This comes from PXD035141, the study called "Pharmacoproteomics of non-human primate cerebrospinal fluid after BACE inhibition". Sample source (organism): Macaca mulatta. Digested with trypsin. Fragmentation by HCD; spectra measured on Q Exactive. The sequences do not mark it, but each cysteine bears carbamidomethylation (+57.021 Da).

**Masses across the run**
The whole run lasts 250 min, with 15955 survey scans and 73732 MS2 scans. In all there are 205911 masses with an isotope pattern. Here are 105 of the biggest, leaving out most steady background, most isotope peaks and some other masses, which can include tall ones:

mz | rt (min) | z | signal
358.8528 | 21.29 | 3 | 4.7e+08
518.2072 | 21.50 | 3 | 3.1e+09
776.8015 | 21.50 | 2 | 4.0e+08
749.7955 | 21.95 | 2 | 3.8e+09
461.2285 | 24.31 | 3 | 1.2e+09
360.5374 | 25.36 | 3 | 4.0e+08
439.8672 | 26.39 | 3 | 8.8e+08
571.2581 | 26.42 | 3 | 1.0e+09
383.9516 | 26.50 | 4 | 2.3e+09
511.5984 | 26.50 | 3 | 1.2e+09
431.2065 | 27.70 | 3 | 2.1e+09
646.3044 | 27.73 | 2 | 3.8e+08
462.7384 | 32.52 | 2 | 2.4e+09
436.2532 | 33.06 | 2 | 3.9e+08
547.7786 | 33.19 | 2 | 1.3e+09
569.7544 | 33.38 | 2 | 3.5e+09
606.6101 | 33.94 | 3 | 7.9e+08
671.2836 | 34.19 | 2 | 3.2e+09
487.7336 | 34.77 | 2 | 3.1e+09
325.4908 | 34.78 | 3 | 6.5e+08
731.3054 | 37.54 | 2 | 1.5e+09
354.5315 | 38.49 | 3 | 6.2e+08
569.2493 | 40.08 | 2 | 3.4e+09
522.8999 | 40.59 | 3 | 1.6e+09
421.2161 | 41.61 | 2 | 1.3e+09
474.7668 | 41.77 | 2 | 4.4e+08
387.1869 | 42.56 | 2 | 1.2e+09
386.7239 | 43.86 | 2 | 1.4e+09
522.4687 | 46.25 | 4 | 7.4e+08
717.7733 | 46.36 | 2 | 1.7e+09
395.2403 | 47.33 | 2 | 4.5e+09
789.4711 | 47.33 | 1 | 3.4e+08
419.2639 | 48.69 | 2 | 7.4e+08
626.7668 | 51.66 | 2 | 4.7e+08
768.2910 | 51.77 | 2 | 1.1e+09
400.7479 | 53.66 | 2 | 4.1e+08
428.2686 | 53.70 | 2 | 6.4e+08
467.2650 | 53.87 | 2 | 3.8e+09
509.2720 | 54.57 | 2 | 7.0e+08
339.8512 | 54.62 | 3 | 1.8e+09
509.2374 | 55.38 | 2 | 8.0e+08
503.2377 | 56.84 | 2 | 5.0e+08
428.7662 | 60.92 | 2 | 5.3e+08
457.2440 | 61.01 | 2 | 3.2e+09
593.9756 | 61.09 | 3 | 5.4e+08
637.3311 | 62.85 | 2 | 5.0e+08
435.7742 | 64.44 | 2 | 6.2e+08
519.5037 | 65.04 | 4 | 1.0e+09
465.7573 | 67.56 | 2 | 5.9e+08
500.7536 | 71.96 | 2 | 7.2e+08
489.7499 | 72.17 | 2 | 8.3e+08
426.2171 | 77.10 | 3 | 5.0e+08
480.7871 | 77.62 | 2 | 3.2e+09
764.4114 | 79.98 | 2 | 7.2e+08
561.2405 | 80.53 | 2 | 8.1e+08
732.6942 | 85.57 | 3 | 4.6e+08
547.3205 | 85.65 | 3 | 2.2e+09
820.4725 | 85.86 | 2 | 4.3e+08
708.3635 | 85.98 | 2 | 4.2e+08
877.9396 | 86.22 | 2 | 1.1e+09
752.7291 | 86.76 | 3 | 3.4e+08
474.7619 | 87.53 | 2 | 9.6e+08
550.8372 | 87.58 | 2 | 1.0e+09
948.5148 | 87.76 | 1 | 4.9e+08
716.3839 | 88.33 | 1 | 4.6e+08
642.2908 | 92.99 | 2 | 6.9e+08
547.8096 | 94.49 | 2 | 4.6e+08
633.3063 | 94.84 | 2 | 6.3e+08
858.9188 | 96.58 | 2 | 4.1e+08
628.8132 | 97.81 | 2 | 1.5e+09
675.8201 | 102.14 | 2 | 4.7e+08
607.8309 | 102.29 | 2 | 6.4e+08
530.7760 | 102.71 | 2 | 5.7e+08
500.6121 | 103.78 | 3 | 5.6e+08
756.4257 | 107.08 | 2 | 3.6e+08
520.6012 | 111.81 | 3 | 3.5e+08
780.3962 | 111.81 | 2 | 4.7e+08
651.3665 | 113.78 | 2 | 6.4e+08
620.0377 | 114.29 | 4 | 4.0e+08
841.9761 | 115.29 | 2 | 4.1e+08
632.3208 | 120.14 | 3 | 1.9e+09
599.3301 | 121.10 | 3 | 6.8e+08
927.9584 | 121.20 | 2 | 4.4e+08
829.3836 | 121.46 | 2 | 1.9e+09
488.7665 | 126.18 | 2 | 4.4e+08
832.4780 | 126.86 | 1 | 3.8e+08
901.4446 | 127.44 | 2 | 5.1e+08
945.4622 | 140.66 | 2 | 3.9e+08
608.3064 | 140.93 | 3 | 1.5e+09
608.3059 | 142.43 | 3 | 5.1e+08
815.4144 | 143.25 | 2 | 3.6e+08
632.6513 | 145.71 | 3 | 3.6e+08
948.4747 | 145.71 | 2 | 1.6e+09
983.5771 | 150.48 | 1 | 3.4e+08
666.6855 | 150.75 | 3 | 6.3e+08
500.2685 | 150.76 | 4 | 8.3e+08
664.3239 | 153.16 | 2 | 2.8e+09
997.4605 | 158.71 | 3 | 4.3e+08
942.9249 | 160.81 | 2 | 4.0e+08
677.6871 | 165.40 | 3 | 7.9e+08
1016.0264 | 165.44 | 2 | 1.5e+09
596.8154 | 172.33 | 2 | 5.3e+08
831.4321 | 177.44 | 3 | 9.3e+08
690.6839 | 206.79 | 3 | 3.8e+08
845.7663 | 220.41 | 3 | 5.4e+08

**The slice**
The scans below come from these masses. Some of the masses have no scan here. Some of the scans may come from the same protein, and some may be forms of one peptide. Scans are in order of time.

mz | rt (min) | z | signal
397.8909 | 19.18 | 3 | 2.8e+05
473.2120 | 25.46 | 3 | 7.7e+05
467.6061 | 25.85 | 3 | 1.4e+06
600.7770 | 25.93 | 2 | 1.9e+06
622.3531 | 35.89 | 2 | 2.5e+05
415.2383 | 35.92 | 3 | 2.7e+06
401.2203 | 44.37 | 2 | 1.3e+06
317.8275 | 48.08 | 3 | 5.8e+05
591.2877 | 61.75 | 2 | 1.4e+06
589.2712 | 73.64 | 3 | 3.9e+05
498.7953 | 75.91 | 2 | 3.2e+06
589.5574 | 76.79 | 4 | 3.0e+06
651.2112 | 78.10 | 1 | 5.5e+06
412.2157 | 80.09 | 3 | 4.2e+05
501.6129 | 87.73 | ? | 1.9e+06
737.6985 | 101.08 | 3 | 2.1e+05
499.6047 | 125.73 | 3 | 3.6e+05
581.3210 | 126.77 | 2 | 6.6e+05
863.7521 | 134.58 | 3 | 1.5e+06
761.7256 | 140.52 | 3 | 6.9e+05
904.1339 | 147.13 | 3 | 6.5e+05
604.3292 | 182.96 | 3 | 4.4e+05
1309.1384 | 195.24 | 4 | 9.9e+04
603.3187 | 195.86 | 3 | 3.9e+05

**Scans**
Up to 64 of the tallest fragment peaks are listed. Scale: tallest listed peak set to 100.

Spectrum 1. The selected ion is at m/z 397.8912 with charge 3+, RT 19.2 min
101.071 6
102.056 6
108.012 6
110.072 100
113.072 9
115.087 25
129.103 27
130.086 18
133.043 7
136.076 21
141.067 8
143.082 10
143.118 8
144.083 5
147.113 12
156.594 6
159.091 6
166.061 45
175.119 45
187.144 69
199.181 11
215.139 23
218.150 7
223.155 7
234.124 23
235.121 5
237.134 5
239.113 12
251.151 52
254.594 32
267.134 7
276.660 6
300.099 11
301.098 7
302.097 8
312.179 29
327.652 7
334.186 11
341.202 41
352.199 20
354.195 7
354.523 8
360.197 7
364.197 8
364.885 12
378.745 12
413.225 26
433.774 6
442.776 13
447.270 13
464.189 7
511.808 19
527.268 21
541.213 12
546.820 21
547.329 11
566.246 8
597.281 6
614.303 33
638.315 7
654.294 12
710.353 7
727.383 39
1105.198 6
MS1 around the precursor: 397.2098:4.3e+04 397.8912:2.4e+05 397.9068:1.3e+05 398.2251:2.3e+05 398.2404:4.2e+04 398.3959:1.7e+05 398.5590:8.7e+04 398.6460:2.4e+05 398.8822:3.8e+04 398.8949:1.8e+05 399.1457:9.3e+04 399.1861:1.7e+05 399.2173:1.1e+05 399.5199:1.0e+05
Best match: IHTILSNTHR
Estimated confidence: 0.99
From: Plexin domain-containing protein 1 (PLXDC1, H9EWG1)
Peak labels:
101.071 6 unassigned
102.056 6 unassigned
108.012 6 unassigned
110.072 100 imm. H
113.072 9 unassigned
115.087 25 unassigned
129.103 27 unassigned
130.086 18 unassigned
133.043 7 unassigned
136.076 21 unassigned
141.067 8 unassigned
143.082 10 unassigned
143.118 8 unassigned
144.083 5 unassigned
147.113 12 unassigned
156.594 6 y2^2+
159.091 6 unassigned
166.061 45 unassigned
175.119 45 y1
187.144 69 unassigned
199.181 11 unassigned
215.139 23 unassigned
218.150 7 unassigned
223.155 7 a2
234.124 23 unassigned
235.121 5 unassigned
237.134 5 unassigned
239.113 12 unassigned
251.151 52 b2
254.594 32 unassigned
267.134 7 unassigned
276.660 6 unassigned
300.099 11 unassigned
301.098 7 unassigned
302.097 8 unassigned
312.179 29 y2
327.652 7 unassigned
334.186 11 b3-H2O
341.202 41 unassigned
352.199 20 b3
354.195 7 unassigned
354.523 8 unassigned
360.197 7 y9^3+
364.197 8 y6^2+
364.885 12 unassigned
378.745 12 unassigned
413.225 26 y3
433.774 6 unassigned
442.776 13 unassigned
447.270 13 b4-H2O
464.189 7 unassigned
511.808 19 unassigned
527.268 21 y4
541.213 12 unassigned
546.820 21 unassigned
547.329 11 unassigned
566.246 8 unassigned
597.281 6 y5-NH3
614.303 33 y5
638.315 7 unassigned
654.294 12 unassigned
710.353 7 y6-NH3
727.383 39 y6
1105.198 6 unassigned

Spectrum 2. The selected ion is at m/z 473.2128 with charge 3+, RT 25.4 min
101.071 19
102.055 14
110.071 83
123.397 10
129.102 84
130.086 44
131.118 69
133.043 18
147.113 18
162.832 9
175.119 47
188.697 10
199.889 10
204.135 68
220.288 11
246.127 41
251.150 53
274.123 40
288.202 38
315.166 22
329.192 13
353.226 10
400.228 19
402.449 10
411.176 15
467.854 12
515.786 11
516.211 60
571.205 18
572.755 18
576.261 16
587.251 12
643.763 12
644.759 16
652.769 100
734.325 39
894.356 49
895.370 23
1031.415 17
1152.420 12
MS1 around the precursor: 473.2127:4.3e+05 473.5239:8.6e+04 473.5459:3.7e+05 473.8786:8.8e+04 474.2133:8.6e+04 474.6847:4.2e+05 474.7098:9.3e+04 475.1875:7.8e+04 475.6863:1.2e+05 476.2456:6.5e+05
Best match: LCLHCSADQEGK
Estimated confidence: 0.99
From: Mast/stem cell growth factor receptor (KIT, F6V858)
Peak labels:
101.071 19 imm. Q
102.055 14 imm. E
110.071 83 imm. H
123.397 10 unassigned
129.102 84 y1-H2O
130.086 44 y1-NH3
131.118 69 unassigned
133.043 18 imm. C(cam)
147.113 18 y1
162.832 9 unassigned
175.119 47 unassigned
188.697 10 unassigned
199.889 10 unassigned
204.135 68 y2
220.288 11 unassigned
246.127 41 a2
251.150 53 internal LH
274.123 40 b2
288.202 38 unassigned
315.166 22 y3-H2O
329.192 13 unassigned
353.226 10 unassigned
400.228 19 unassigned
402.449 10 unassigned
411.176 15 internal CLH
467.854 12 unassigned
515.786 11 unassigned
516.211 60 y9^2+
571.205 18 internal CLHC
572.755 18 y10^2+
576.261 16 y5
587.251 12 unassigned
643.763 12 y11-H2O^2+
644.759 16 unassigned
652.769 100 y11^2+
734.325 39 y7
894.356 49 y8
895.370 23 unassigned
1031.415 17 y9
1152.420 12 unassigned

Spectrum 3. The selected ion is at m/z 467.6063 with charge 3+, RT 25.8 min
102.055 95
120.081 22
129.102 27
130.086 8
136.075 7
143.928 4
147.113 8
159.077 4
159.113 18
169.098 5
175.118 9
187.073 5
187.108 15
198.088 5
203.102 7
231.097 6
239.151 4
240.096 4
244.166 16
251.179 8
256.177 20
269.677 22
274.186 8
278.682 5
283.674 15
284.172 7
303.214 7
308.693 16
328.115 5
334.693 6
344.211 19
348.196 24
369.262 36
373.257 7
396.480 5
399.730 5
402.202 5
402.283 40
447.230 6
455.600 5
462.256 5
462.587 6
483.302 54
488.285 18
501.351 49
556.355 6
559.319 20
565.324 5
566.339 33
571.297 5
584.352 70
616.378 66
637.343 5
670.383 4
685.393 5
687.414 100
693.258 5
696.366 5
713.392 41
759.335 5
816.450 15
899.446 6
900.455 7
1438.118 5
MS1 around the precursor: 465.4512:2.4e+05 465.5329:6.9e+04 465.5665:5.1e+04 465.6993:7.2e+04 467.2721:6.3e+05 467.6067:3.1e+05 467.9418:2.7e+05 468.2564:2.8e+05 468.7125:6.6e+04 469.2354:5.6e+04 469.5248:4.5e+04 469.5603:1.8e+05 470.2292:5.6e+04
Best match: RVLNTEADVVRK at M+1
Estimated confidence: 0.99
From: Sulfhydryl oxidase (QSOX1, H9YYW9)
Peak labels:
102.055 95 imm. E
120.081 22 b2-NH3^2+
129.102 27 y1-H2O
130.086 8 y1-NH3
136.075 7 unassigned
143.928 4 unassigned
147.113 8 y1
159.077 4 internal AD-CO
159.113 18 unassigned
169.098 5 unassigned
175.118 9 unassigned
187.073 5 internal AD
187.108 15 unassigned
198.088 5 unassigned
203.102 7 internal TE-CO
231.097 6 internal TE
239.151 4 b2-NH3
240.096 4 unassigned
244.166 16 unassigned
251.179 8 y4^2+
256.177 20 b2
269.677 22 unassigned
274.186 8 unassigned
278.682 5 unassigned
283.674 15 b5-H2O^2+
284.172 7 unassigned
303.214 7 y2
308.693 16 y5^2+
328.115 5 unassigned
334.693 6 unassigned
344.211 19 y6^2+
348.196 24 b6-H2O^2+
369.262 36 b3
373.257 7 unassigned
396.480 5 unassigned
399.730 5 y7-H2O^2+
402.202 5 unassigned
402.283 40 y3
447.230 6 unassigned
455.600 5 unassigned
462.256 5 unassigned
462.587 6 unassigned
483.302 54 b4
488.285 18 unassigned
501.351 49 y4
556.355 6 a5
559.319 20 unassigned
565.324 5 unassigned
566.339 33 b5-H2O
571.297 5 unassigned
584.352 70 b5
616.378 66 y5
637.343 5 unassigned
670.383 4 y6-NH3
685.393 5 unassigned
687.414 100 y6
693.258 5 unassigned
696.366 5 b6-NH3
713.392 41 b6
759.335 5 unassigned
816.450 15 y7
899.446 6 unassigned
900.455 7 unassigned
1438.118 5 unassigned

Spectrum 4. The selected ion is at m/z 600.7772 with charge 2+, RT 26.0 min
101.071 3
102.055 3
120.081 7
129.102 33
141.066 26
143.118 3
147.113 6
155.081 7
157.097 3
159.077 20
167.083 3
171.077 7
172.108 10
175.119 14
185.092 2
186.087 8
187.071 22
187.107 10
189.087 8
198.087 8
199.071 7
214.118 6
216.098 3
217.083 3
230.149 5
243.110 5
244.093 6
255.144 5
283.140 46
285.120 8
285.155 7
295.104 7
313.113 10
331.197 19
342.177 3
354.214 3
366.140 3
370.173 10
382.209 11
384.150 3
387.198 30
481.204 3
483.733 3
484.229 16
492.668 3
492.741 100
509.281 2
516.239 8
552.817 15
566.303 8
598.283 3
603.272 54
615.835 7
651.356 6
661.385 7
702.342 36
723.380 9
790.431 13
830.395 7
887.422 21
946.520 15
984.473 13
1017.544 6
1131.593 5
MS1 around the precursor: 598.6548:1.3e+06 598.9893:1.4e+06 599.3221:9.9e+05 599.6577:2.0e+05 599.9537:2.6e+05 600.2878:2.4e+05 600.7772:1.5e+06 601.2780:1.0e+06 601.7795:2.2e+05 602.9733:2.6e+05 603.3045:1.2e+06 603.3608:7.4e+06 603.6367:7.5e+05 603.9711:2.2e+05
Best match: ESPGQVSEPDR
Estimated confidence: 0.99
From: Plexin domain-containing protein 1 (PLXDC1, H9EWG1)
Peak labels:
101.071 3 imm. Q
102.055 3 a1
120.081 7 unassigned
129.102 33 unassigned
141.066 26 unassigned
143.118 3 unassigned
147.113 6 unassigned
155.081 7 internal PG
157.097 3 internal SP-CO
159.077 20 unassigned
167.083 3 internal SP-H2O
171.077 7 unassigned
172.108 10 unassigned
175.119 14 y1
185.092 2 internal SP
186.087 8 internal GQ
187.071 22 unassigned
187.107 10 internal VS
189.087 8 a2
198.087 8 unassigned
199.071 7 b2-H2O
214.118 6 unassigned
216.098 3 unassigned
217.083 3 b2
230.149 5 unassigned
243.110 5 unassigned
244.093 6 unassigned
255.144 5 unassigned
283.140 46 internal PGQ
285.120 8 unassigned
285.155 7 internal GQV
295.104 7 unassigned
313.113 10 unassigned
331.197 19 unassigned
342.177 3 unassigned
354.214 3 unassigned
366.140 3 unassigned
370.173 10 y3-NH3
382.209 11 internal PGQV
384.150 3 unassigned
387.198 30 y3
481.204 3 b5-H2O
483.733 3 y9-H2O^2+
484.229 16 y9-NH3^2+
492.668 3 unassigned
492.741 100 y9^2+
509.281 2 unassigned
516.239 8 y4
552.817 15 unassigned
566.303 8 unassigned
598.283 3 b6
603.272 54 y5
615.835 7 unassigned
651.356 6 unassigned
661.385 7 unassigned
702.342 36 y6
723.380 9 unassigned
790.431 13 unassigned
830.395 7 y7
887.422 21 y8
946.520 15 unassigned
984.473 13 y9
1017.544 6 unassigned
1131.593 5 unassigned

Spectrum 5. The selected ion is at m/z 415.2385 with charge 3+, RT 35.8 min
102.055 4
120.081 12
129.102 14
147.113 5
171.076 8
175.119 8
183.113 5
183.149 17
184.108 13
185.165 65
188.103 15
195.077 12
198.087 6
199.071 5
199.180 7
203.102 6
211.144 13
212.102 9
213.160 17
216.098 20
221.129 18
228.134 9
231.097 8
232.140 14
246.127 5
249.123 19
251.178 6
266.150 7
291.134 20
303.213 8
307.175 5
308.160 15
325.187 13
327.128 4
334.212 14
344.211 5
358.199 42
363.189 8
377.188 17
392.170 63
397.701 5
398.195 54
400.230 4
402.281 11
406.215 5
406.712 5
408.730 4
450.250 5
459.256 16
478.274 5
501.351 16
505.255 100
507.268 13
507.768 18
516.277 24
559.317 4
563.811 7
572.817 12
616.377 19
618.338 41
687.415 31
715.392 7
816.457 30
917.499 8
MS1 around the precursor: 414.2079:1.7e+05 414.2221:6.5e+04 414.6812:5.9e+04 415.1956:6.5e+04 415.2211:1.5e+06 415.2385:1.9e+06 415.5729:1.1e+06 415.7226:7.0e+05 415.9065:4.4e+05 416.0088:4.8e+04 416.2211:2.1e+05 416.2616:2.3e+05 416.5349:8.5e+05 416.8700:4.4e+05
Best match: VLNTEADVVRK
Estimated confidence: 0.99
From: Sulfhydryl oxidase (QSOX1, H9YYW9)
Peak labels:
102.055 4 imm. E
120.081 12 unassigned
129.102 14 y1-H2O
147.113 5 y1
171.076 8 unassigned
175.119 8 unassigned
183.113 5 unassigned
183.149 17 unassigned
184.108 13 unassigned
185.165 65 a2
188.103 15 unassigned
195.077 12 unassigned
198.087 6 unassigned
199.071 5 unassigned
199.180 7 unassigned
203.102 6 unassigned
211.144 13 unassigned
212.102 9 unassigned
213.160 17 b2
216.098 20 unassigned
221.129 18 unassigned
228.134 9 unassigned
231.097 8 unassigned
232.140 14 unassigned
246.127 5 unassigned
249.123 19 unassigned
251.178 6 y4^2+
266.150 7 unassigned
291.134 20 unassigned
303.213 8 y2
307.175 5 unassigned
308.160 15 unassigned
325.187 13 unassigned
327.128 4 unassigned
334.212 14 unassigned
344.211 5 y6^2+
358.199 42 unassigned
363.189 8 unassigned
377.188 17 unassigned
392.170 63 unassigned
397.701 5 unassigned
398.195 54 unassigned
400.230 4 unassigned
402.281 11 y3
406.215 5 unassigned
406.712 5 unassigned
408.730 4 y7^2+
450.250 5 y8-H2O^2+
459.256 16 y8^2+
478.274 5 unassigned
501.351 16 y4
505.255 100 unassigned
507.268 13 y9-H2O^2+
507.768 18 y9-NH3^2+
516.277 24 y9^2+
559.317 4 unassigned
563.811 7 y10-H2O^2+
572.817 12 y10^2+
616.377 19 y5
618.338 41 unassigned
687.415 31 y6
715.392 7 unassigned
816.457 30 y7
917.499 8 y8

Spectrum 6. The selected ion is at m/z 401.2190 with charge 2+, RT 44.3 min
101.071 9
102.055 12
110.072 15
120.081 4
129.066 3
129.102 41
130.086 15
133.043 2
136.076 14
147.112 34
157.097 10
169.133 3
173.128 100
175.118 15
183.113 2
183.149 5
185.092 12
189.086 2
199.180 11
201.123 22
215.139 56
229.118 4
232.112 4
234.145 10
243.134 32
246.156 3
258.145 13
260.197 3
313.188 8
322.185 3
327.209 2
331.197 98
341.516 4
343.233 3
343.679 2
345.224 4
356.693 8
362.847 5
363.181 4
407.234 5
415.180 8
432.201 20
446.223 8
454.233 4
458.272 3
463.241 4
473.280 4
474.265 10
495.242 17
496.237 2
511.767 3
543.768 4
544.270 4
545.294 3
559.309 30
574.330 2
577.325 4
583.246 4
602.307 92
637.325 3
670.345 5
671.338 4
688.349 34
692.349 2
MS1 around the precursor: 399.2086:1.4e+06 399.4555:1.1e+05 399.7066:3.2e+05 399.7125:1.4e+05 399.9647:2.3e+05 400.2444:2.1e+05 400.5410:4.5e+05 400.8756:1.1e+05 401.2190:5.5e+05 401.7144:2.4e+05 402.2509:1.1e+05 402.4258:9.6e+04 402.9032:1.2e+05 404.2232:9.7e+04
Best match: IELDPSK
Estimated confidence: 0.90
From: Plexin domain-containing protein 1 (PLXDC1, H9EWG1)
Peak labels:
101.071 9 unassigned
102.055 12 imm. E
110.072 15 unassigned
120.081 4 unassigned
129.066 3 unassigned
129.102 41 y1-H2O
130.086 15 y1-NH3
133.043 2 unassigned
136.076 14 unassigned
147.112 34 y1
157.097 10 unassigned
169.133 3 unassigned
173.128 100 unassigned
175.118 15 unassigned
183.113 2 unassigned
183.149 5 unassigned
185.092 12 unassigned
189.086 2 unassigned
199.180 11 unassigned
201.123 22 unassigned
215.139 56 a2
229.118 4 unassigned
232.112 4 unassigned
234.145 10 y2
243.134 32 b2
246.156 3 unassigned
258.145 13 unassigned
260.197 3 unassigned
313.188 8 y3-H2O
322.185 3 unassigned
327.209 2 unassigned
331.197 98 y3
341.516 4 unassigned
343.233 3 unassigned
343.679 2 unassigned
345.224 4 unassigned
356.693 8 unassigned
362.847 5 unassigned
363.181 4 unassigned
407.234 5 unassigned
415.180 8 unassigned
432.201 20 unassigned
446.223 8 y4
454.233 4 unassigned
458.272 3 unassigned
463.241 4 unassigned
473.280 4 unassigned
474.265 10 unassigned
495.242 17 unassigned
496.237 2 unassigned
511.767 3 unassigned
543.768 4 unassigned
544.270 4 unassigned
545.294 3 unassigned
559.309 30 y5
574.330 2 unassigned
577.325 4 unassigned
583.246 4 unassigned
602.307 92 unassigned
637.325 3 unassigned
670.345 5 y6-H2O
671.338 4 unassigned
688.349 34 y6
692.349 2 unassigned

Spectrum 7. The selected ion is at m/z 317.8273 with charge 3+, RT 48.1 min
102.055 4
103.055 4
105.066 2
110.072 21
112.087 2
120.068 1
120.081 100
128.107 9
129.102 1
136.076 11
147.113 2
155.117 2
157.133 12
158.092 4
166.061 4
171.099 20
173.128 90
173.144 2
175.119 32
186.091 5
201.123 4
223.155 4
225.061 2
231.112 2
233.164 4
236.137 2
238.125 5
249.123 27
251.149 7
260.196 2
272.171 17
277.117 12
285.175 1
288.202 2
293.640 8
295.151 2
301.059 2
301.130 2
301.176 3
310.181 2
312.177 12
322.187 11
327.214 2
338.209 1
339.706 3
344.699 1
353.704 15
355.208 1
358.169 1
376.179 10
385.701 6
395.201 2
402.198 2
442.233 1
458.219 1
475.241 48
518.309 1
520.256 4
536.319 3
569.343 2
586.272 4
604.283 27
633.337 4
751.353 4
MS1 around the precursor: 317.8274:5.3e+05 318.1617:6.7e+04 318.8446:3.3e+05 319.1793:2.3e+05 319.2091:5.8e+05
Best match: SIFEYHR
Estimated confidence: 0.99
From: Plexin domain-containing protein 1 (PLXDC1, H9EWG1)
Peak labels:
102.055 4 imm. E
103.055 4 unassigned
105.066 2 unassigned
110.072 21 imm. H
112.087 2 imm. R-NH3
120.068 1 unassigned
120.081 100 imm. F
128.107 9 unassigned
129.102 1 unassigned
136.076 11 imm. Y
147.113 2 unassigned
155.117 2 unassigned
157.133 12 unassigned
158.092 4 y1-NH3
166.061 4 unassigned
171.099 20 unassigned
173.128 90 a2
173.144 2 unassigned
175.119 32 y1
186.091 5 unassigned
201.123 4 b2
223.155 4 unassigned
225.061 2 unassigned
231.112 2 unassigned
233.164 4 unassigned
236.137 2 unassigned
238.125 5 y3^2+
249.123 27 internal FE-CO
251.149 7 unassigned
260.196 2 unassigned
272.171 17 unassigned
277.117 12 internal FE
285.175 1 unassigned
288.202 2 unassigned
293.640 8 y4-H2O^2+
295.151 2 y2-NH3
301.059 2 unassigned
301.130 2 internal YH
301.176 3 unassigned
310.181 2 unassigned
312.177 12 y2
322.187 11 unassigned
327.214 2 unassigned
338.209 1 unassigned
339.706 3 unassigned
344.699 1 unassigned
353.704 15 unassigned
355.208 1 unassigned
358.169 1 unassigned
376.179 10 y5^2+
385.701 6 unassigned
395.201 2 unassigned
402.198 2 unassigned
442.233 1 unassigned
458.219 1 y3-NH3
475.241 48 y3
518.309 1 unassigned
520.256 4 unassigned
536.319 3 unassigned
569.343 2 unassigned
586.272 4 y4-H2O
604.283 27 y4
633.337 4 unassigned
751.353 4 y5

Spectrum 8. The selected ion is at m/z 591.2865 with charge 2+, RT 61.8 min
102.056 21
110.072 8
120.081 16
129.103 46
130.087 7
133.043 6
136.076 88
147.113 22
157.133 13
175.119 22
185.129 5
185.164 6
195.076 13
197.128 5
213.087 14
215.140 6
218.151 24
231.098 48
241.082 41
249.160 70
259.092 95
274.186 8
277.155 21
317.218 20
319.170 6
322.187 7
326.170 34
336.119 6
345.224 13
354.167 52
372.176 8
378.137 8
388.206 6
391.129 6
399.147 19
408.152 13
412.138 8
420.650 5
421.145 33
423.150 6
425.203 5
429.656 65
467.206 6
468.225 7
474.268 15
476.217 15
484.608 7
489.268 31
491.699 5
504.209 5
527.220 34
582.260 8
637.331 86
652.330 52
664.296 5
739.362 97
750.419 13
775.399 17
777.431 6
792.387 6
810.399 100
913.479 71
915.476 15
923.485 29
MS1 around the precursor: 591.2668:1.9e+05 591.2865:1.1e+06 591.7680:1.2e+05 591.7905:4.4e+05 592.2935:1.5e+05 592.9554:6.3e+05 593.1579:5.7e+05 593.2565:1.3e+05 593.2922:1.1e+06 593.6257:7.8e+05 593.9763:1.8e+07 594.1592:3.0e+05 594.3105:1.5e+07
Best match: EEIASYGDVAK
Estimated confidence: 0.99
From: Carboxypeptidase Q (CPQ, H9FNP5)
Peak labels:
102.056 21 a1
110.072 8 unassigned
120.081 16 unassigned
129.103 46 y1-H2O
130.087 7 y1-NH3
133.043 6 unassigned
136.076 88 imm. Y
147.113 22 y1
157.133 13 internal IA-CO
175.119 22 unassigned
185.129 5 internal IA
185.164 6 unassigned
195.076 13 unassigned
197.128 5 unassigned
213.087 14 unassigned
215.140 6 unassigned
218.151 24 y2
231.098 48 a2
241.082 41 b2-H2O
249.160 70 unassigned
259.092 95 b2
274.186 8 unassigned
277.155 21 unassigned
317.218 20 y3
319.170 6 unassigned
322.187 7 unassigned
326.170 34 unassigned
336.119 6 internal YGD
345.224 13 unassigned
354.167 52 b3-H2O
372.176 8 b3
378.137 8 unassigned
388.206 6 unassigned
391.129 6 unassigned
399.147 19 unassigned
408.152 13 unassigned
412.138 8 unassigned
420.650 5 unassigned
421.145 33 unassigned
423.150 6 internal SYGD
425.203 5 b4-H2O
429.656 65 unassigned
467.206 6 unassigned
468.225 7 unassigned
474.268 15 unassigned
476.217 15 unassigned
484.608 7 unassigned
489.268 31 y5
491.699 5 unassigned
504.209 5 unassigned
527.220 34 unassigned
582.260 8 unassigned
637.331 86 unassigned
652.330 52 y6
664.296 5 unassigned
739.362 97 y7
750.419 13 unassigned
775.399 17 unassigned
777.431 6 unassigned
792.387 6 y8-H2O
810.399 100 y8
913.479 71 unassigned
915.476 15 unassigned
923.485 29 y9

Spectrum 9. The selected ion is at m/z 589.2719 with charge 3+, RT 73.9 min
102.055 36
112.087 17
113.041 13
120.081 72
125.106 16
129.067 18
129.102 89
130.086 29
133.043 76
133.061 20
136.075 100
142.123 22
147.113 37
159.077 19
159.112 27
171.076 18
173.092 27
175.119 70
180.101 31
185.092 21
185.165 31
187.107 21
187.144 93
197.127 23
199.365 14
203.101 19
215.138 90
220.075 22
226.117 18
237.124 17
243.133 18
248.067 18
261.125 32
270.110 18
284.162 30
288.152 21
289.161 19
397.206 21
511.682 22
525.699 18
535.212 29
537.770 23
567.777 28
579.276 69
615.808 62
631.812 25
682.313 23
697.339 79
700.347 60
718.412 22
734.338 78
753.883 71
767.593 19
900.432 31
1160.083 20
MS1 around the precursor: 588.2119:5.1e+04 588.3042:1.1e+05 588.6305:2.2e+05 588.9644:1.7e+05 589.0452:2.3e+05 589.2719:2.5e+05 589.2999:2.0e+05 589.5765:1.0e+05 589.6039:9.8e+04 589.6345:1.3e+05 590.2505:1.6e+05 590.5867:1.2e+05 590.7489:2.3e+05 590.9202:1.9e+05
Best match: unassigned

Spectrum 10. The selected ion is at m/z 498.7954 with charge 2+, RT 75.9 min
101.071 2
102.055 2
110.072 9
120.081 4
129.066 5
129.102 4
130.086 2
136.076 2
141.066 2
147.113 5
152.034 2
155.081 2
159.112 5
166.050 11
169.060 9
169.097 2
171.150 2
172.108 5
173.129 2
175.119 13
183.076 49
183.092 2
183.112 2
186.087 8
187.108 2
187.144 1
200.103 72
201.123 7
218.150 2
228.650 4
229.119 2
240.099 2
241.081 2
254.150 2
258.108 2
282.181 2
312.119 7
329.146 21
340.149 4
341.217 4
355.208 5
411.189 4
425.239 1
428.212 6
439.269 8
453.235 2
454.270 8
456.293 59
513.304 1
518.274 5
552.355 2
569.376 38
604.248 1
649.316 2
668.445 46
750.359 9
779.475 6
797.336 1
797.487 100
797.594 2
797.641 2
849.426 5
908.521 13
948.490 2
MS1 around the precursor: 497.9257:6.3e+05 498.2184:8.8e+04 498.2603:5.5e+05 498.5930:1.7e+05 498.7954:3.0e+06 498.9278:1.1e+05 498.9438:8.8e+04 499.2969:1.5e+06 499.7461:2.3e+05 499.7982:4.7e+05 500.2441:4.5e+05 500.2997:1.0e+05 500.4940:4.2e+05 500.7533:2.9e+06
Best match: AQEVLPAIR
Estimated confidence: 0.99
From: Sulfhydryl oxidase (QSOX1, H9YYW9)
Peak labels:
101.071 2 imm. Q
102.055 2 imm. E
110.072 9 unassigned
120.081 4 unassigned
129.066 5 unassigned
129.102 4 unassigned
130.086 2 unassigned
136.076 2 unassigned
141.066 2 unassigned
147.113 5 unassigned
152.034 2 unassigned
155.081 2 unassigned
159.112 5 unassigned
166.050 11 unassigned
169.060 9 unassigned
169.097 2 internal PA
171.150 2 unassigned
172.108 5 a2
173.129 2 unassigned
175.119 13 y1
183.076 49 b2-NH3
183.092 2 unassigned
183.112 2 unassigned
186.087 8 unassigned
187.108 2 unassigned
187.144 1 unassigned
200.103 72 b2
201.123 7 internal EV-CO
218.150 2 unassigned
228.650 4 y4^2+
229.119 2 internal EV
240.099 2 internal QE-H2O
241.081 2 unassigned
254.150 2 unassigned
258.108 2 internal QE
282.181 2 internal LPA
312.119 7 b3-NH3
329.146 21 b3
340.149 4 unassigned
341.217 4 unassigned
355.208 5 unassigned
411.189 4 b4-NH3
425.239 1 unassigned
428.212 6 b4
439.269 8 y4-NH3
453.235 2 unassigned
454.270 8 y8-H2O^2+
456.293 59 y4
513.304 1 unassigned
518.274 5 unassigned
552.355 2 y5-NH3
569.376 38 y5
604.248 1 unassigned
649.316 2 unassigned
668.445 46 y6
750.359 9 unassigned
779.475 6 y7-H2O
797.336 1 unassigned
797.487 100 y7
797.594 2 unassigned
797.641 2 unassigned
849.426 5 unassigned
908.521 13 y8-NH3
948.490 2 unassigned
Probably mixed in: GQGTLSVVTMYHAK, 3+, precursor 497.93. Ions: y1 147.113, b2 186.087, y2 218.150, y3 355.208, y4 518.274, y5 649.316, y6 750.359, y7 849.426, y8 948.490

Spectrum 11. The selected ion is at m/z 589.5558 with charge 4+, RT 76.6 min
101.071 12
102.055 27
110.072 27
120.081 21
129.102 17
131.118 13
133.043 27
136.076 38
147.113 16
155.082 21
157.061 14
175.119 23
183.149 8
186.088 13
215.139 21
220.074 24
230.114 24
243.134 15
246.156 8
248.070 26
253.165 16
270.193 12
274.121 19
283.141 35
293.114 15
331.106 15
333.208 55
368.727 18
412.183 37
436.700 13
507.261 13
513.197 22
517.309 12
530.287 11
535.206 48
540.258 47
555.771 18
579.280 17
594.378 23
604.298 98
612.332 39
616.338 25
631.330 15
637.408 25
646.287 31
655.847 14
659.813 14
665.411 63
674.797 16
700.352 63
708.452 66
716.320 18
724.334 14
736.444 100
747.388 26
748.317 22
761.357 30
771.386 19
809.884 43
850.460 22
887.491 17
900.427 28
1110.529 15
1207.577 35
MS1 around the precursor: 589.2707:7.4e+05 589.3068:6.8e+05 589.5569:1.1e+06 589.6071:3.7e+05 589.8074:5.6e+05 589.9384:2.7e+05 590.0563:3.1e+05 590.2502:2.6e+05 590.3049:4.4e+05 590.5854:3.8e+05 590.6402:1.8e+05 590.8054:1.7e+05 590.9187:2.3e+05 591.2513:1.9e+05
Best match: LRPGLGAAPGQEPPEHMAELQR at M+1
Estimated confidence: 0.90
From: Sulfhydryl oxidase (QSOX1, H9YYW9)
Peak labels:
101.071 12 imm. Q
102.055 27 imm. E
110.072 27 imm. H
120.081 21 unassigned
129.102 17 unassigned
131.118 13 unassigned
133.043 27 unassigned
136.076 38 unassigned
147.113 16 unassigned
155.082 21 internal PG
157.061 14 unassigned
175.119 23 y1
183.149 8 unassigned
186.088 13 internal GQ
215.139 21 internal EL-CO
220.074 24 unassigned
230.114 24 unassigned
243.134 15 internal EL
246.156 8 unassigned
248.070 26 unassigned
253.165 16 b2-NH3
270.193 12 b2
274.121 19 unassigned
283.141 35 internal PGQ
293.114 15 unassigned
331.106 15 unassigned
333.208 55 b7^2+
368.727 18 b8^2+
412.183 37 internal PGQE
436.700 13 unassigned
507.261 13 unassigned
513.197 22 unassigned
517.309 12 unassigned
530.287 11 unassigned
535.206 48 unassigned
540.258 47 y14^3+
555.771 18 y9^2+
579.280 17 unassigned
594.378 23 b6
604.298 98 y10^2+
612.332 39 unassigned
616.338 25 y5
631.330 15 unassigned
637.408 25 unassigned
646.287 31 unassigned
655.847 14 unassigned
659.813 14 y11-H2O^2+
665.411 63 b7
674.797 16 unassigned
700.352 63 unassigned
708.452 66 a8
716.320 18 unassigned
724.334 14 y12-NH3^2+
736.444 100 b8
747.388 26 y6
748.317 22 unassigned
761.357 30 y13^2+
771.386 19 unassigned
809.884 43 y14^2+
850.460 22 unassigned
887.491 17 unassigned
900.427 28 y17-H2O^2+
1110.529 15 y9
1207.577 35 y10

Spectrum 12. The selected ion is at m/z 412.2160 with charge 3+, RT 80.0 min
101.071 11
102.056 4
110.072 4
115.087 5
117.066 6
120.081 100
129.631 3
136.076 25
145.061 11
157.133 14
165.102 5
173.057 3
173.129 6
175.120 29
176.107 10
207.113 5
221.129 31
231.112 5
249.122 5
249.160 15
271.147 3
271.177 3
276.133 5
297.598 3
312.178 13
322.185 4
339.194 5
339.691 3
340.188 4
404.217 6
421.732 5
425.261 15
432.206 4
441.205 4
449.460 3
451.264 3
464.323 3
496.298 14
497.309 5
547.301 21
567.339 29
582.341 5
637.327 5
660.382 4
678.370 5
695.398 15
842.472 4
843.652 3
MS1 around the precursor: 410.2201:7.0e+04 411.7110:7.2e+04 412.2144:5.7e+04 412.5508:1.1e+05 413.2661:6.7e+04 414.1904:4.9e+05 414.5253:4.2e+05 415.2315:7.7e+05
Best match: GSFTFQAALHR
Estimated confidence: 0.99
From: Plexin domain-containing protein 1 (PLXDC1, H9EWG1)
Peak labels:
101.071 11 imm. Q
102.056 4 unassigned
110.072 4 imm. H
115.087 5 unassigned
117.066 6 a2
120.081 100 imm. F
129.631 3 unassigned
136.076 25 unassigned
145.061 11 b2
157.133 14 unassigned
165.102 5 unassigned
173.057 3 unassigned
173.129 6 unassigned
175.120 29 y1
176.107 10 unassigned
207.113 5 unassigned
221.129 31 internal FT-CO
231.112 5 internal FT-H2O
249.122 5 internal FT
249.160 15 unassigned
271.147 3 unassigned
271.177 3 unassigned
276.133 5 internal FQ
297.598 3 unassigned
312.178 13 y2
322.185 4 internal ALH
339.194 5 unassigned
339.691 3 y6-NH3^2+
340.188 4 unassigned
404.217 6 unassigned
421.732 5 y7^2+
425.261 15 y3
432.206 4 unassigned
441.205 4 unassigned
449.460 3 unassigned
451.264 3 unassigned
464.323 3 unassigned
496.298 14 y4
497.309 5 unassigned
547.301 21 unassigned
567.339 29 y5
582.341 5 unassigned
637.327 5 unassigned
660.382 4 unassigned
678.370 5 y6-NH3
695.398 15 y6
842.472 4 y7
843.652 3 unassigned

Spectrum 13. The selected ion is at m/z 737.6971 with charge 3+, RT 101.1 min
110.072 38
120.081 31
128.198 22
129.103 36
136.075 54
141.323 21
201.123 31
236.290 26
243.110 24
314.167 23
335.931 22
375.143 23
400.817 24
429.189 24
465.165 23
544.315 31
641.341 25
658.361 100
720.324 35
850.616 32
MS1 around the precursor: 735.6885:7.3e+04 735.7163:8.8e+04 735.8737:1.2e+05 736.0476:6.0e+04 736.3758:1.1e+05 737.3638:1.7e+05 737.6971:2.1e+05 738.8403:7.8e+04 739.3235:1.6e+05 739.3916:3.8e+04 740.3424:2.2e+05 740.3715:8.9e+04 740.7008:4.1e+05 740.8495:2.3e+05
Best match: no reliable match

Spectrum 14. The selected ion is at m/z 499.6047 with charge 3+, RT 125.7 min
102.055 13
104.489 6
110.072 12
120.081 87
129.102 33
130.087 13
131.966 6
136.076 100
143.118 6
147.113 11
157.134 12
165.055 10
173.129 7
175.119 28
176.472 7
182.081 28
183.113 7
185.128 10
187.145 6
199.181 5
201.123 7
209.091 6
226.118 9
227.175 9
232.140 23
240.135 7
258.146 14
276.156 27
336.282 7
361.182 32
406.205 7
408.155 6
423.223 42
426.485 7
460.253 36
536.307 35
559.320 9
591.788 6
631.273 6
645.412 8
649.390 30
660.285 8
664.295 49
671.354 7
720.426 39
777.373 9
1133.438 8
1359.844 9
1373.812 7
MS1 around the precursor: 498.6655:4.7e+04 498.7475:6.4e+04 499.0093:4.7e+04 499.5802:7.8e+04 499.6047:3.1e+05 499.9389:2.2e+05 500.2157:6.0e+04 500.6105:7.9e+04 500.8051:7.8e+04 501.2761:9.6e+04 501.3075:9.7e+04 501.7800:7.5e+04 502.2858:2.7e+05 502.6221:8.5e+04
Best match: NKEEYLALIFEK
Estimated confidence: 0.99
From: Sulfhydryl oxidase (QSOX1, H9YYW9)
Peak labels:
102.055 13 imm. E
104.489 6 unassigned
110.072 12 unassigned
120.081 87 imm. F
129.102 33 y1-H2O
130.087 13 y1-NH3
131.966 6 unassigned
136.076 100 imm. Y
143.118 6 unassigned
147.113 11 y1
157.134 12 internal LA-CO
165.055 10 unassigned
173.129 7 unassigned
175.119 28 unassigned
176.472 7 unassigned
182.081 28 unassigned
183.113 7 unassigned
185.128 10 internal LA
187.145 6 unassigned
199.181 5 internal LI-CO
201.123 7 unassigned
209.091 6 unassigned
226.118 9 b2-NH3
227.175 9 internal LI
232.140 23 unassigned
240.135 7 unassigned
258.146 14 y2-H2O
276.156 27 y2
336.282 7 unassigned
361.182 32 unassigned
406.205 7 unassigned
408.155 6 unassigned
423.223 42 y3
426.485 7 unassigned
460.253 36 unassigned
536.307 35 y4
559.320 9 unassigned
591.788 6 unassigned
631.273 6 unassigned
645.412 8 unassigned
649.390 30 y5
660.285 8 unassigned
664.295 49 b5
671.354 7 unassigned
720.426 39 y6
777.373 9 b6
1133.438 8 unassigned
1359.844 9 unassigned
1373.812 7 unassigned

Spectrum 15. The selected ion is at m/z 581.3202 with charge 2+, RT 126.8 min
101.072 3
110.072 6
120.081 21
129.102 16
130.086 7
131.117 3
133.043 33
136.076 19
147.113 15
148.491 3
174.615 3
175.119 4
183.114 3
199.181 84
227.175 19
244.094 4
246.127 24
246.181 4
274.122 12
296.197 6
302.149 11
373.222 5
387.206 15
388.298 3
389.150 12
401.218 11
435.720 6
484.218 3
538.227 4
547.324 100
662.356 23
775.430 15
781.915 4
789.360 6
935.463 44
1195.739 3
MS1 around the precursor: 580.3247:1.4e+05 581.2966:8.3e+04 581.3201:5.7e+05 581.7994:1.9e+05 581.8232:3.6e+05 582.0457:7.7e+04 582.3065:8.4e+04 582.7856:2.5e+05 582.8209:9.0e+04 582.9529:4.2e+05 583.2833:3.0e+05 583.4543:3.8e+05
Best match: LLCIDPGFVK
Estimated confidence: 0.99
From: Mast/stem cell growth factor receptor (KIT, F6V858)
Peak labels:
101.072 3 unassigned
110.072 6 unassigned
120.081 21 imm. F
129.102 16 y1-H2O
130.086 7 y1-NH3
131.117 3 unassigned
133.043 33 imm. C(cam)
136.076 19 unassigned
147.113 15 y1
148.491 3 unassigned
174.615 3 unassigned
175.119 4 unassigned
183.114 3 unassigned
199.181 84 a2
227.175 19 b2
244.094 4 unassigned
246.127 24 internal LC-CO
246.181 4 y2
274.122 12 internal LC
296.197 6 unassigned
302.149 11 internal PGF
373.222 5 unassigned
387.206 15 b3
388.298 3 unassigned
389.150 12 internal CID
401.218 11 internal PGFV
435.720 6 unassigned
484.218 3 unassigned
538.227 4 unassigned
547.324 100 y5
662.356 23 y6
775.430 15 y7
781.915 4 unassigned
789.360 6 unassigned
935.463 44 y8
1195.739 3 unassigned

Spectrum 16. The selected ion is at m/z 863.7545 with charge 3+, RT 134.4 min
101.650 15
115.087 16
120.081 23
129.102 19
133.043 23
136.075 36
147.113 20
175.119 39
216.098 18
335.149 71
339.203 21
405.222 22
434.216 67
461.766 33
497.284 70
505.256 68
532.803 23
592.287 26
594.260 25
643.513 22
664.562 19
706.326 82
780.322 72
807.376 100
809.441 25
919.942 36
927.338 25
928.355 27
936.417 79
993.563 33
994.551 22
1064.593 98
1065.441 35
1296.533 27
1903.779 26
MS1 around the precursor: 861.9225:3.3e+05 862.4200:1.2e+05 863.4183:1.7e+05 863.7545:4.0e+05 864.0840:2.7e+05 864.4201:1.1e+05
Best match: AWRPALNLAALDCAEETNSAVCR at M+1
Estimated confidence: 0.99
From: Sulfhydryl oxidase (QSOX1, H9YYW9)
Peak labels:
101.650 15 unassigned
115.087 16 unassigned
120.081 23 unassigned
129.102 19 unassigned
133.043 23 imm. C(cam)
136.075 36 unassigned
147.113 20 unassigned
175.119 39 y1
216.098 18 internal TN
335.149 71 y2
339.203 21 b6-H2O^2+
405.222 22 b7^2+
434.216 67 y3
461.766 33 b8^2+
497.284 70 b9^2+
505.256 68 y4
532.803 23 b10^2+
592.287 26 y5
594.260 25 unassigned
643.513 22 unassigned
664.562 19 unassigned
706.326 82 y6
780.322 72 unassigned
807.376 100 y7
809.441 25 b7
919.942 36 unassigned
927.338 25 unassigned
928.355 27 unassigned
936.417 79 y8
993.563 33 b9
994.551 22 unassigned
1064.593 98 b10
1065.441 35 unassigned
1296.533 27 y11
1903.779 26 unassigned

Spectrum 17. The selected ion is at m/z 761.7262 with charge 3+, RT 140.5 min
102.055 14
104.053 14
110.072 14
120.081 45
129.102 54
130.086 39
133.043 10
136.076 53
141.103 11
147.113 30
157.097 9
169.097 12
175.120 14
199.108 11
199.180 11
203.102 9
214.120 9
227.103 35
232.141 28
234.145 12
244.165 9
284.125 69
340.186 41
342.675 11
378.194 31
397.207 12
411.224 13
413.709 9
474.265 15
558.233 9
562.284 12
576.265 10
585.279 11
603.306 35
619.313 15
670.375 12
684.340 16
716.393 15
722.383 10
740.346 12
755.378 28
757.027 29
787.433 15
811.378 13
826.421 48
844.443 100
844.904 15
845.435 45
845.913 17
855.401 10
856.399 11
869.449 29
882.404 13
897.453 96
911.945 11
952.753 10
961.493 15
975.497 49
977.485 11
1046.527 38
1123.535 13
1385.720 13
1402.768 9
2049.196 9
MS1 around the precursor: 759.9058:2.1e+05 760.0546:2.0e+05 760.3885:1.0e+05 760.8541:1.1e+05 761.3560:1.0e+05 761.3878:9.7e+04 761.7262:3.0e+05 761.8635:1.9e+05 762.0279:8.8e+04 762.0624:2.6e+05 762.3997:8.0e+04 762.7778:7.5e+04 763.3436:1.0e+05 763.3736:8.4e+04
Best match: RDAQNVAAAPELAMGALELEGR at M+1
Estimated confidence: 0.99
From: Sulfhydryl oxidase (QSOX1, H9YYW9)
Peak labels:
102.055 14 imm. E
104.053 14 imm. M
110.072 14 unassigned
120.081 45 unassigned
129.102 54 unassigned
130.086 39 unassigned
133.043 10 unassigned
136.076 53 unassigned
141.103 11 internal AP-CO
147.113 30 unassigned
157.097 9 unassigned
169.097 12 internal AP
175.120 14 y1
199.108 11 internal PE-CO
199.180 11 unassigned
203.102 9 unassigned
214.120 9 internal NV
227.103 35 internal PE
232.141 28 y2
234.145 12 unassigned
244.165 9 unassigned
284.125 69 unassigned
340.186 41 internal PEL
342.675 11 b6^2+
378.194 31 b7^2+
397.207 12 unassigned
411.224 13 internal APEL
413.709 9 b8^2+
474.265 15 y4
558.233 9 unassigned
562.284 12 b11^2+
576.265 10 unassigned
585.279 11 b5
603.306 35 y5
619.313 15 unassigned
670.375 12 unassigned
684.340 16 b6
716.393 15 y6
722.383 10 unassigned
740.346 12 unassigned
755.378 28 b7
757.027 29 unassigned
787.433 15 y7
811.378 13 unassigned
826.421 48 b8
844.443 100 y8
844.904 15 unassigned
845.435 45 unassigned
845.913 17 unassigned
855.401 10 unassigned
856.399 11 unassigned
869.449 29 unassigned
882.404 13 unassigned
897.453 96 b9
911.945 11 unassigned
952.753 10 unassigned
961.493 15 b19^2+
975.497 49 y9
977.485 11 b10-NH3
1046.527 38 y10
1123.535 13 b11
1385.720 13 y13
1402.768 9 unassigned
2049.196 9 unassigned

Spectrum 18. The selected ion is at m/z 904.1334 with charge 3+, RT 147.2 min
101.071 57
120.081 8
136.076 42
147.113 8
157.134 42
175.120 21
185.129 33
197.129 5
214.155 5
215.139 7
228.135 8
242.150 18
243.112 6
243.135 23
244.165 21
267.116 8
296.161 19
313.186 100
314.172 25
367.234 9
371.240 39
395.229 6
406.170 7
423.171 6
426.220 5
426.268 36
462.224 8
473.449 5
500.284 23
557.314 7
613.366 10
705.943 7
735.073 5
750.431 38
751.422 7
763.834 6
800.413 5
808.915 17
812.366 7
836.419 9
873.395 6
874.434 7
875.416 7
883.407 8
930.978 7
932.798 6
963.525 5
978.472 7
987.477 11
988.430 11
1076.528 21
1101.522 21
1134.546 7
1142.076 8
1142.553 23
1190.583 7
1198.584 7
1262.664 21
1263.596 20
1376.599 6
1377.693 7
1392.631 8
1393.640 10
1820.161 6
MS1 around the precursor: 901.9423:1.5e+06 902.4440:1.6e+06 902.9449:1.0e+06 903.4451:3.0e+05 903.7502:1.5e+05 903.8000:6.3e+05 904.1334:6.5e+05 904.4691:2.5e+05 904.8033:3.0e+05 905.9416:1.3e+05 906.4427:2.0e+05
Best match: AIQIMYQNLQQDGLENVHLEPVR at M+2
Estimated confidence: 0.98
From: Carboxypeptidase Q (CPQ, H9FNP5)
Peak labels:
101.071 57 imm. Q
120.081 8 unassigned
136.076 42 imm. Y
147.113 8 unassigned
157.134 42 a2
175.120 21 y1
185.129 33 b2
197.129 5 internal PV
214.155 5 internal IQ-CO
215.139 7 internal LE-CO
228.135 8 internal NL
242.150 18 internal IQ
243.112 6 unassigned
243.135 23 internal LE
244.165 21 unassigned
267.116 8 unassigned
296.161 19 b3-NH3
313.186 100 b3
314.172 25 unassigned
367.234 9 unassigned
371.240 39 y3
395.229 6 unassigned
406.170 7 internal YQN
423.171 6 internal MYQ
426.220 5 unassigned
426.268 36 b4
462.224 8 unassigned
473.449 5 unassigned
500.284 23 y4
557.314 7 b5
613.366 10 y5
705.943 7 unassigned
735.073 5 unassigned
750.431 38 y6
751.422 7 unassigned
763.834 6 unassigned
800.413 5 unassigned
808.915 17 y14-NH3^2+
812.366 7 unassigned
836.419 9 unassigned
873.395 6 unassigned
874.434 7 unassigned
875.416 7 unassigned
883.407 8 unassigned
930.978 7 y16^2+
932.798 6 unassigned
963.525 5 y8
978.472 7 unassigned
987.477 11 unassigned
988.430 11 unassigned
1076.528 21 y18^2+
1101.522 21 unassigned
1134.546 7 unassigned
1142.076 8 y19^2+
1142.553 23 unassigned
1190.583 7 unassigned
1198.584 7 y20^2+
1262.664 21 y11
1263.596 20 unassigned
1376.599 6 unassigned
1377.693 7 y12
1392.631 8 unassigned
1393.640 10 unassigned
1820.161 6 unassigned

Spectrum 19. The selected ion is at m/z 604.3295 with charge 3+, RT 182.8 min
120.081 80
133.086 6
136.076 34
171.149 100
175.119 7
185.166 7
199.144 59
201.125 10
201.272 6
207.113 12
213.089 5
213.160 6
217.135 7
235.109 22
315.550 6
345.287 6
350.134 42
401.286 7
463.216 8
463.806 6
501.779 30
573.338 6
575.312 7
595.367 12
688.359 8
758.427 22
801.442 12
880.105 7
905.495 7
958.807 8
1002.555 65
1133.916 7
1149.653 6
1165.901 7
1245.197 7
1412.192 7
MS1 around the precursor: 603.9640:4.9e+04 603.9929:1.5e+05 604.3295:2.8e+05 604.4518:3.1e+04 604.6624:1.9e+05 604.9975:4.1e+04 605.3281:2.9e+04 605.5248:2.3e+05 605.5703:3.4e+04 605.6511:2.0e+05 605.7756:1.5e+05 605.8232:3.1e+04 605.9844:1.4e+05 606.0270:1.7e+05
Best match: VVLSFDFPFYGHLLR at M+1
Estimated confidence: 0.99
From: Plexin domain-containing protein 1 (PLXDC1, H9EWG1)
Peak labels:
120.081 80 imm. F
133.086 6 unassigned
136.076 34 imm. Y
171.149 100 a2
175.119 7 y1
185.166 7 internal VL-CO
199.144 59 b2
201.125 10 internal LS
201.272 6 unassigned
207.113 12 internal SF-CO
213.089 5 unassigned
213.160 6 internal VL
217.135 7 unassigned
235.109 22 internal SF
315.550 6 unassigned
345.287 6 unassigned
350.134 42 internal SFD
401.286 7 y3
463.216 8 internal LSFD
463.806 6 unassigned
501.779 30 y8^2+
573.338 6 unassigned
575.312 7 y9^2+
595.367 12 y5
688.359 8 unassigned
758.427 22 y6
801.442 12 unassigned
880.105 7 unassigned
905.495 7 y7
958.807 8 unassigned
1002.555 65 y8
1133.916 7 unassigned
1149.653 6 unassigned
1165.901 7 unassigned
1245.197 7 unassigned
1412.192 7 unassigned

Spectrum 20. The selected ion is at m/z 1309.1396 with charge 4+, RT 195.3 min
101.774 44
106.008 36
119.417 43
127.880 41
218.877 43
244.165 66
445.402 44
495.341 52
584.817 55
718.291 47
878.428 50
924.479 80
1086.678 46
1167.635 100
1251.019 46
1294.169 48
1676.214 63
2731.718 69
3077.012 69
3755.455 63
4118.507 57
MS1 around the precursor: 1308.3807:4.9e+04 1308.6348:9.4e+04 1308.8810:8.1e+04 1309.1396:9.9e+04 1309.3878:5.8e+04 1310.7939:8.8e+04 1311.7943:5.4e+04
Best match: no confident match

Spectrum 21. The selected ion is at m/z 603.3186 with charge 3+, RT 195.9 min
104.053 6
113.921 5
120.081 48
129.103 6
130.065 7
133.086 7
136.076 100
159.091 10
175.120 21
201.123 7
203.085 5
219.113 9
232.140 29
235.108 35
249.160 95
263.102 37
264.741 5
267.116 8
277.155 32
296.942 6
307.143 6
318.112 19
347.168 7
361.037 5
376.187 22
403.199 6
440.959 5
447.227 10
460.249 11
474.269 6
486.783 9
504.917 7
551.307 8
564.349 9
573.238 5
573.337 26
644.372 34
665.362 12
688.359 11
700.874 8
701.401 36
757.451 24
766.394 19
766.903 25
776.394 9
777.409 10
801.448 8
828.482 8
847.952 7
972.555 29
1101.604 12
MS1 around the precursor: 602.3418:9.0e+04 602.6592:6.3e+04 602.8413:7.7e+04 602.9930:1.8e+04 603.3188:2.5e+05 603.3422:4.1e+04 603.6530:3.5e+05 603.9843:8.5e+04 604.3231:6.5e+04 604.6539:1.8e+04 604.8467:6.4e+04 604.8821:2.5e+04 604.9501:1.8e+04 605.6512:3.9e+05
Best match: IYMADLESALHYILR
Estimated confidence: 0.99
From: Sulfhydryl oxidase (QSOX1, H9YYW9)
Peak labels:
104.053 6 imm. M
113.921 5 unassigned
120.081 48 unassigned
129.103 6 unassigned
130.065 7 unassigned
133.086 7 unassigned
136.076 100 imm. Y
159.091 10 unassigned
175.120 21 y1
201.123 7 unassigned
203.085 5 internal MA
219.113 9 unassigned
232.140 29 unassigned
235.108 35 unassigned
249.160 95 a2
263.102 37 unassigned
264.741 5 unassigned
267.116 8 unassigned
277.155 32 b2
296.942 6 unassigned
307.143 6 unassigned
318.112 19 internal MAD
347.168 7 unassigned
361.037 5 unassigned
376.187 22 unassigned
403.199 6 unassigned
440.959 5 unassigned
447.227 10 unassigned
460.249 11 unassigned
474.269 6 unassigned
486.783 9 y8^2+
504.917 7 unassigned
551.307 8 y9^2+
564.349 9 y4
573.238 5 unassigned
573.337 26 unassigned
644.372 34 unassigned
665.362 12 y11^2+
688.359 11 unassigned
700.874 8 y12^2+
701.401 36 y5
757.451 24 unassigned
766.394 19 y13^2+
766.903 25 y13^2+ M+1
776.394 9 unassigned
777.409 10 unassigned
801.448 8 unassigned
828.482 8 unassigned
847.952 7 unassigned
972.555 29 y8
1101.604 12 y9

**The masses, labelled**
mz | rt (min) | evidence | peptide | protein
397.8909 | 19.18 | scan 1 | IHTILSNTHR | PLXDC1
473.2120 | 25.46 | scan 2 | LCLHCSADQEGK | KIT
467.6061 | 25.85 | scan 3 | RVLNTEADVVRK at M+1 | QSOX1
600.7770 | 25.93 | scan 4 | ESPGQVSEPDR | PLXDC1
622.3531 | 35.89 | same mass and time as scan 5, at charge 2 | VLNTEADVVRK | QSOX1
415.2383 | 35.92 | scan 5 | VLNTEADVVRK | QSOX1
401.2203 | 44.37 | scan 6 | IELDPSK | PLXDC1
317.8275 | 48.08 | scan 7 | SIFEYHR | PLXDC1
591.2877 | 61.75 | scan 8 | EEIASYGDVAK | CPQ
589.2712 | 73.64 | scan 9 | unassigned | -
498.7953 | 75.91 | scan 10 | AQEVLPAIR | QSOX1
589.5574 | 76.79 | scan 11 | LRPGLGAAPGQEPPEHMAELQR at M+1 | QSOX1
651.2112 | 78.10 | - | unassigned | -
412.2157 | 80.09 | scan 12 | GSFTFQAALHR | PLXDC1
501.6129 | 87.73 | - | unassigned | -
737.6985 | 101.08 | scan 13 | unassigned | -
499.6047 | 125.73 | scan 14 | NKEEYLALIFEK | QSOX1
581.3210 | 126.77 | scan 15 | LLCIDPGFVK | KIT
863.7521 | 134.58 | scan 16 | AWRPALNLAALDCAEETNSAVCR at M+1 | QSOX1
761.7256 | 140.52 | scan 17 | RDAQNVAAAPELAMGALELEGR at M+1 | QSOX1
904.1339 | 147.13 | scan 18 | AIQIMYQNLQQDGLENVHLEPVR at M+2 | CPQ
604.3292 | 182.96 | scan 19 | VVLSFDFPFYGHLLR at M+1 | PLXDC1
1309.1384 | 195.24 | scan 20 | unassigned | -
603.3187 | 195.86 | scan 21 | IYMADLESALHYILR | QSOX1

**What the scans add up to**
- Scans 1, 4, 6, 7, 12 and 19: 6 peptides of Plexin domain-containing protein 1 (PLXDC1, H9EWG1). These scans cover residues 50-60, 121-130, 135-149, 217-227 and 276-289 of its 500 residues.
- Scans 2 and 15: 2 peptides of Mast/stem cell growth factor receptor (KIT, F6V858). These scans cover residues 56-65 and 182-193 of its 976 residues.
- Scans 3, 5, 10, 11, 14, 16, 17 and 21: 8 peptides of Sulfhydryl oxidase (QSOX1, H9YYW9). These scans cover residues 89-111, 183-194, 217-228, 299-313, 432-440, 553-574 and 609-630 of its 747 residues.
- Scans 8 and 18: 2 peptides of Carboxypeptidase Q (CPQ, H9FNP5). These scans cover residues 38-48 and 87-109 of its 472 residues.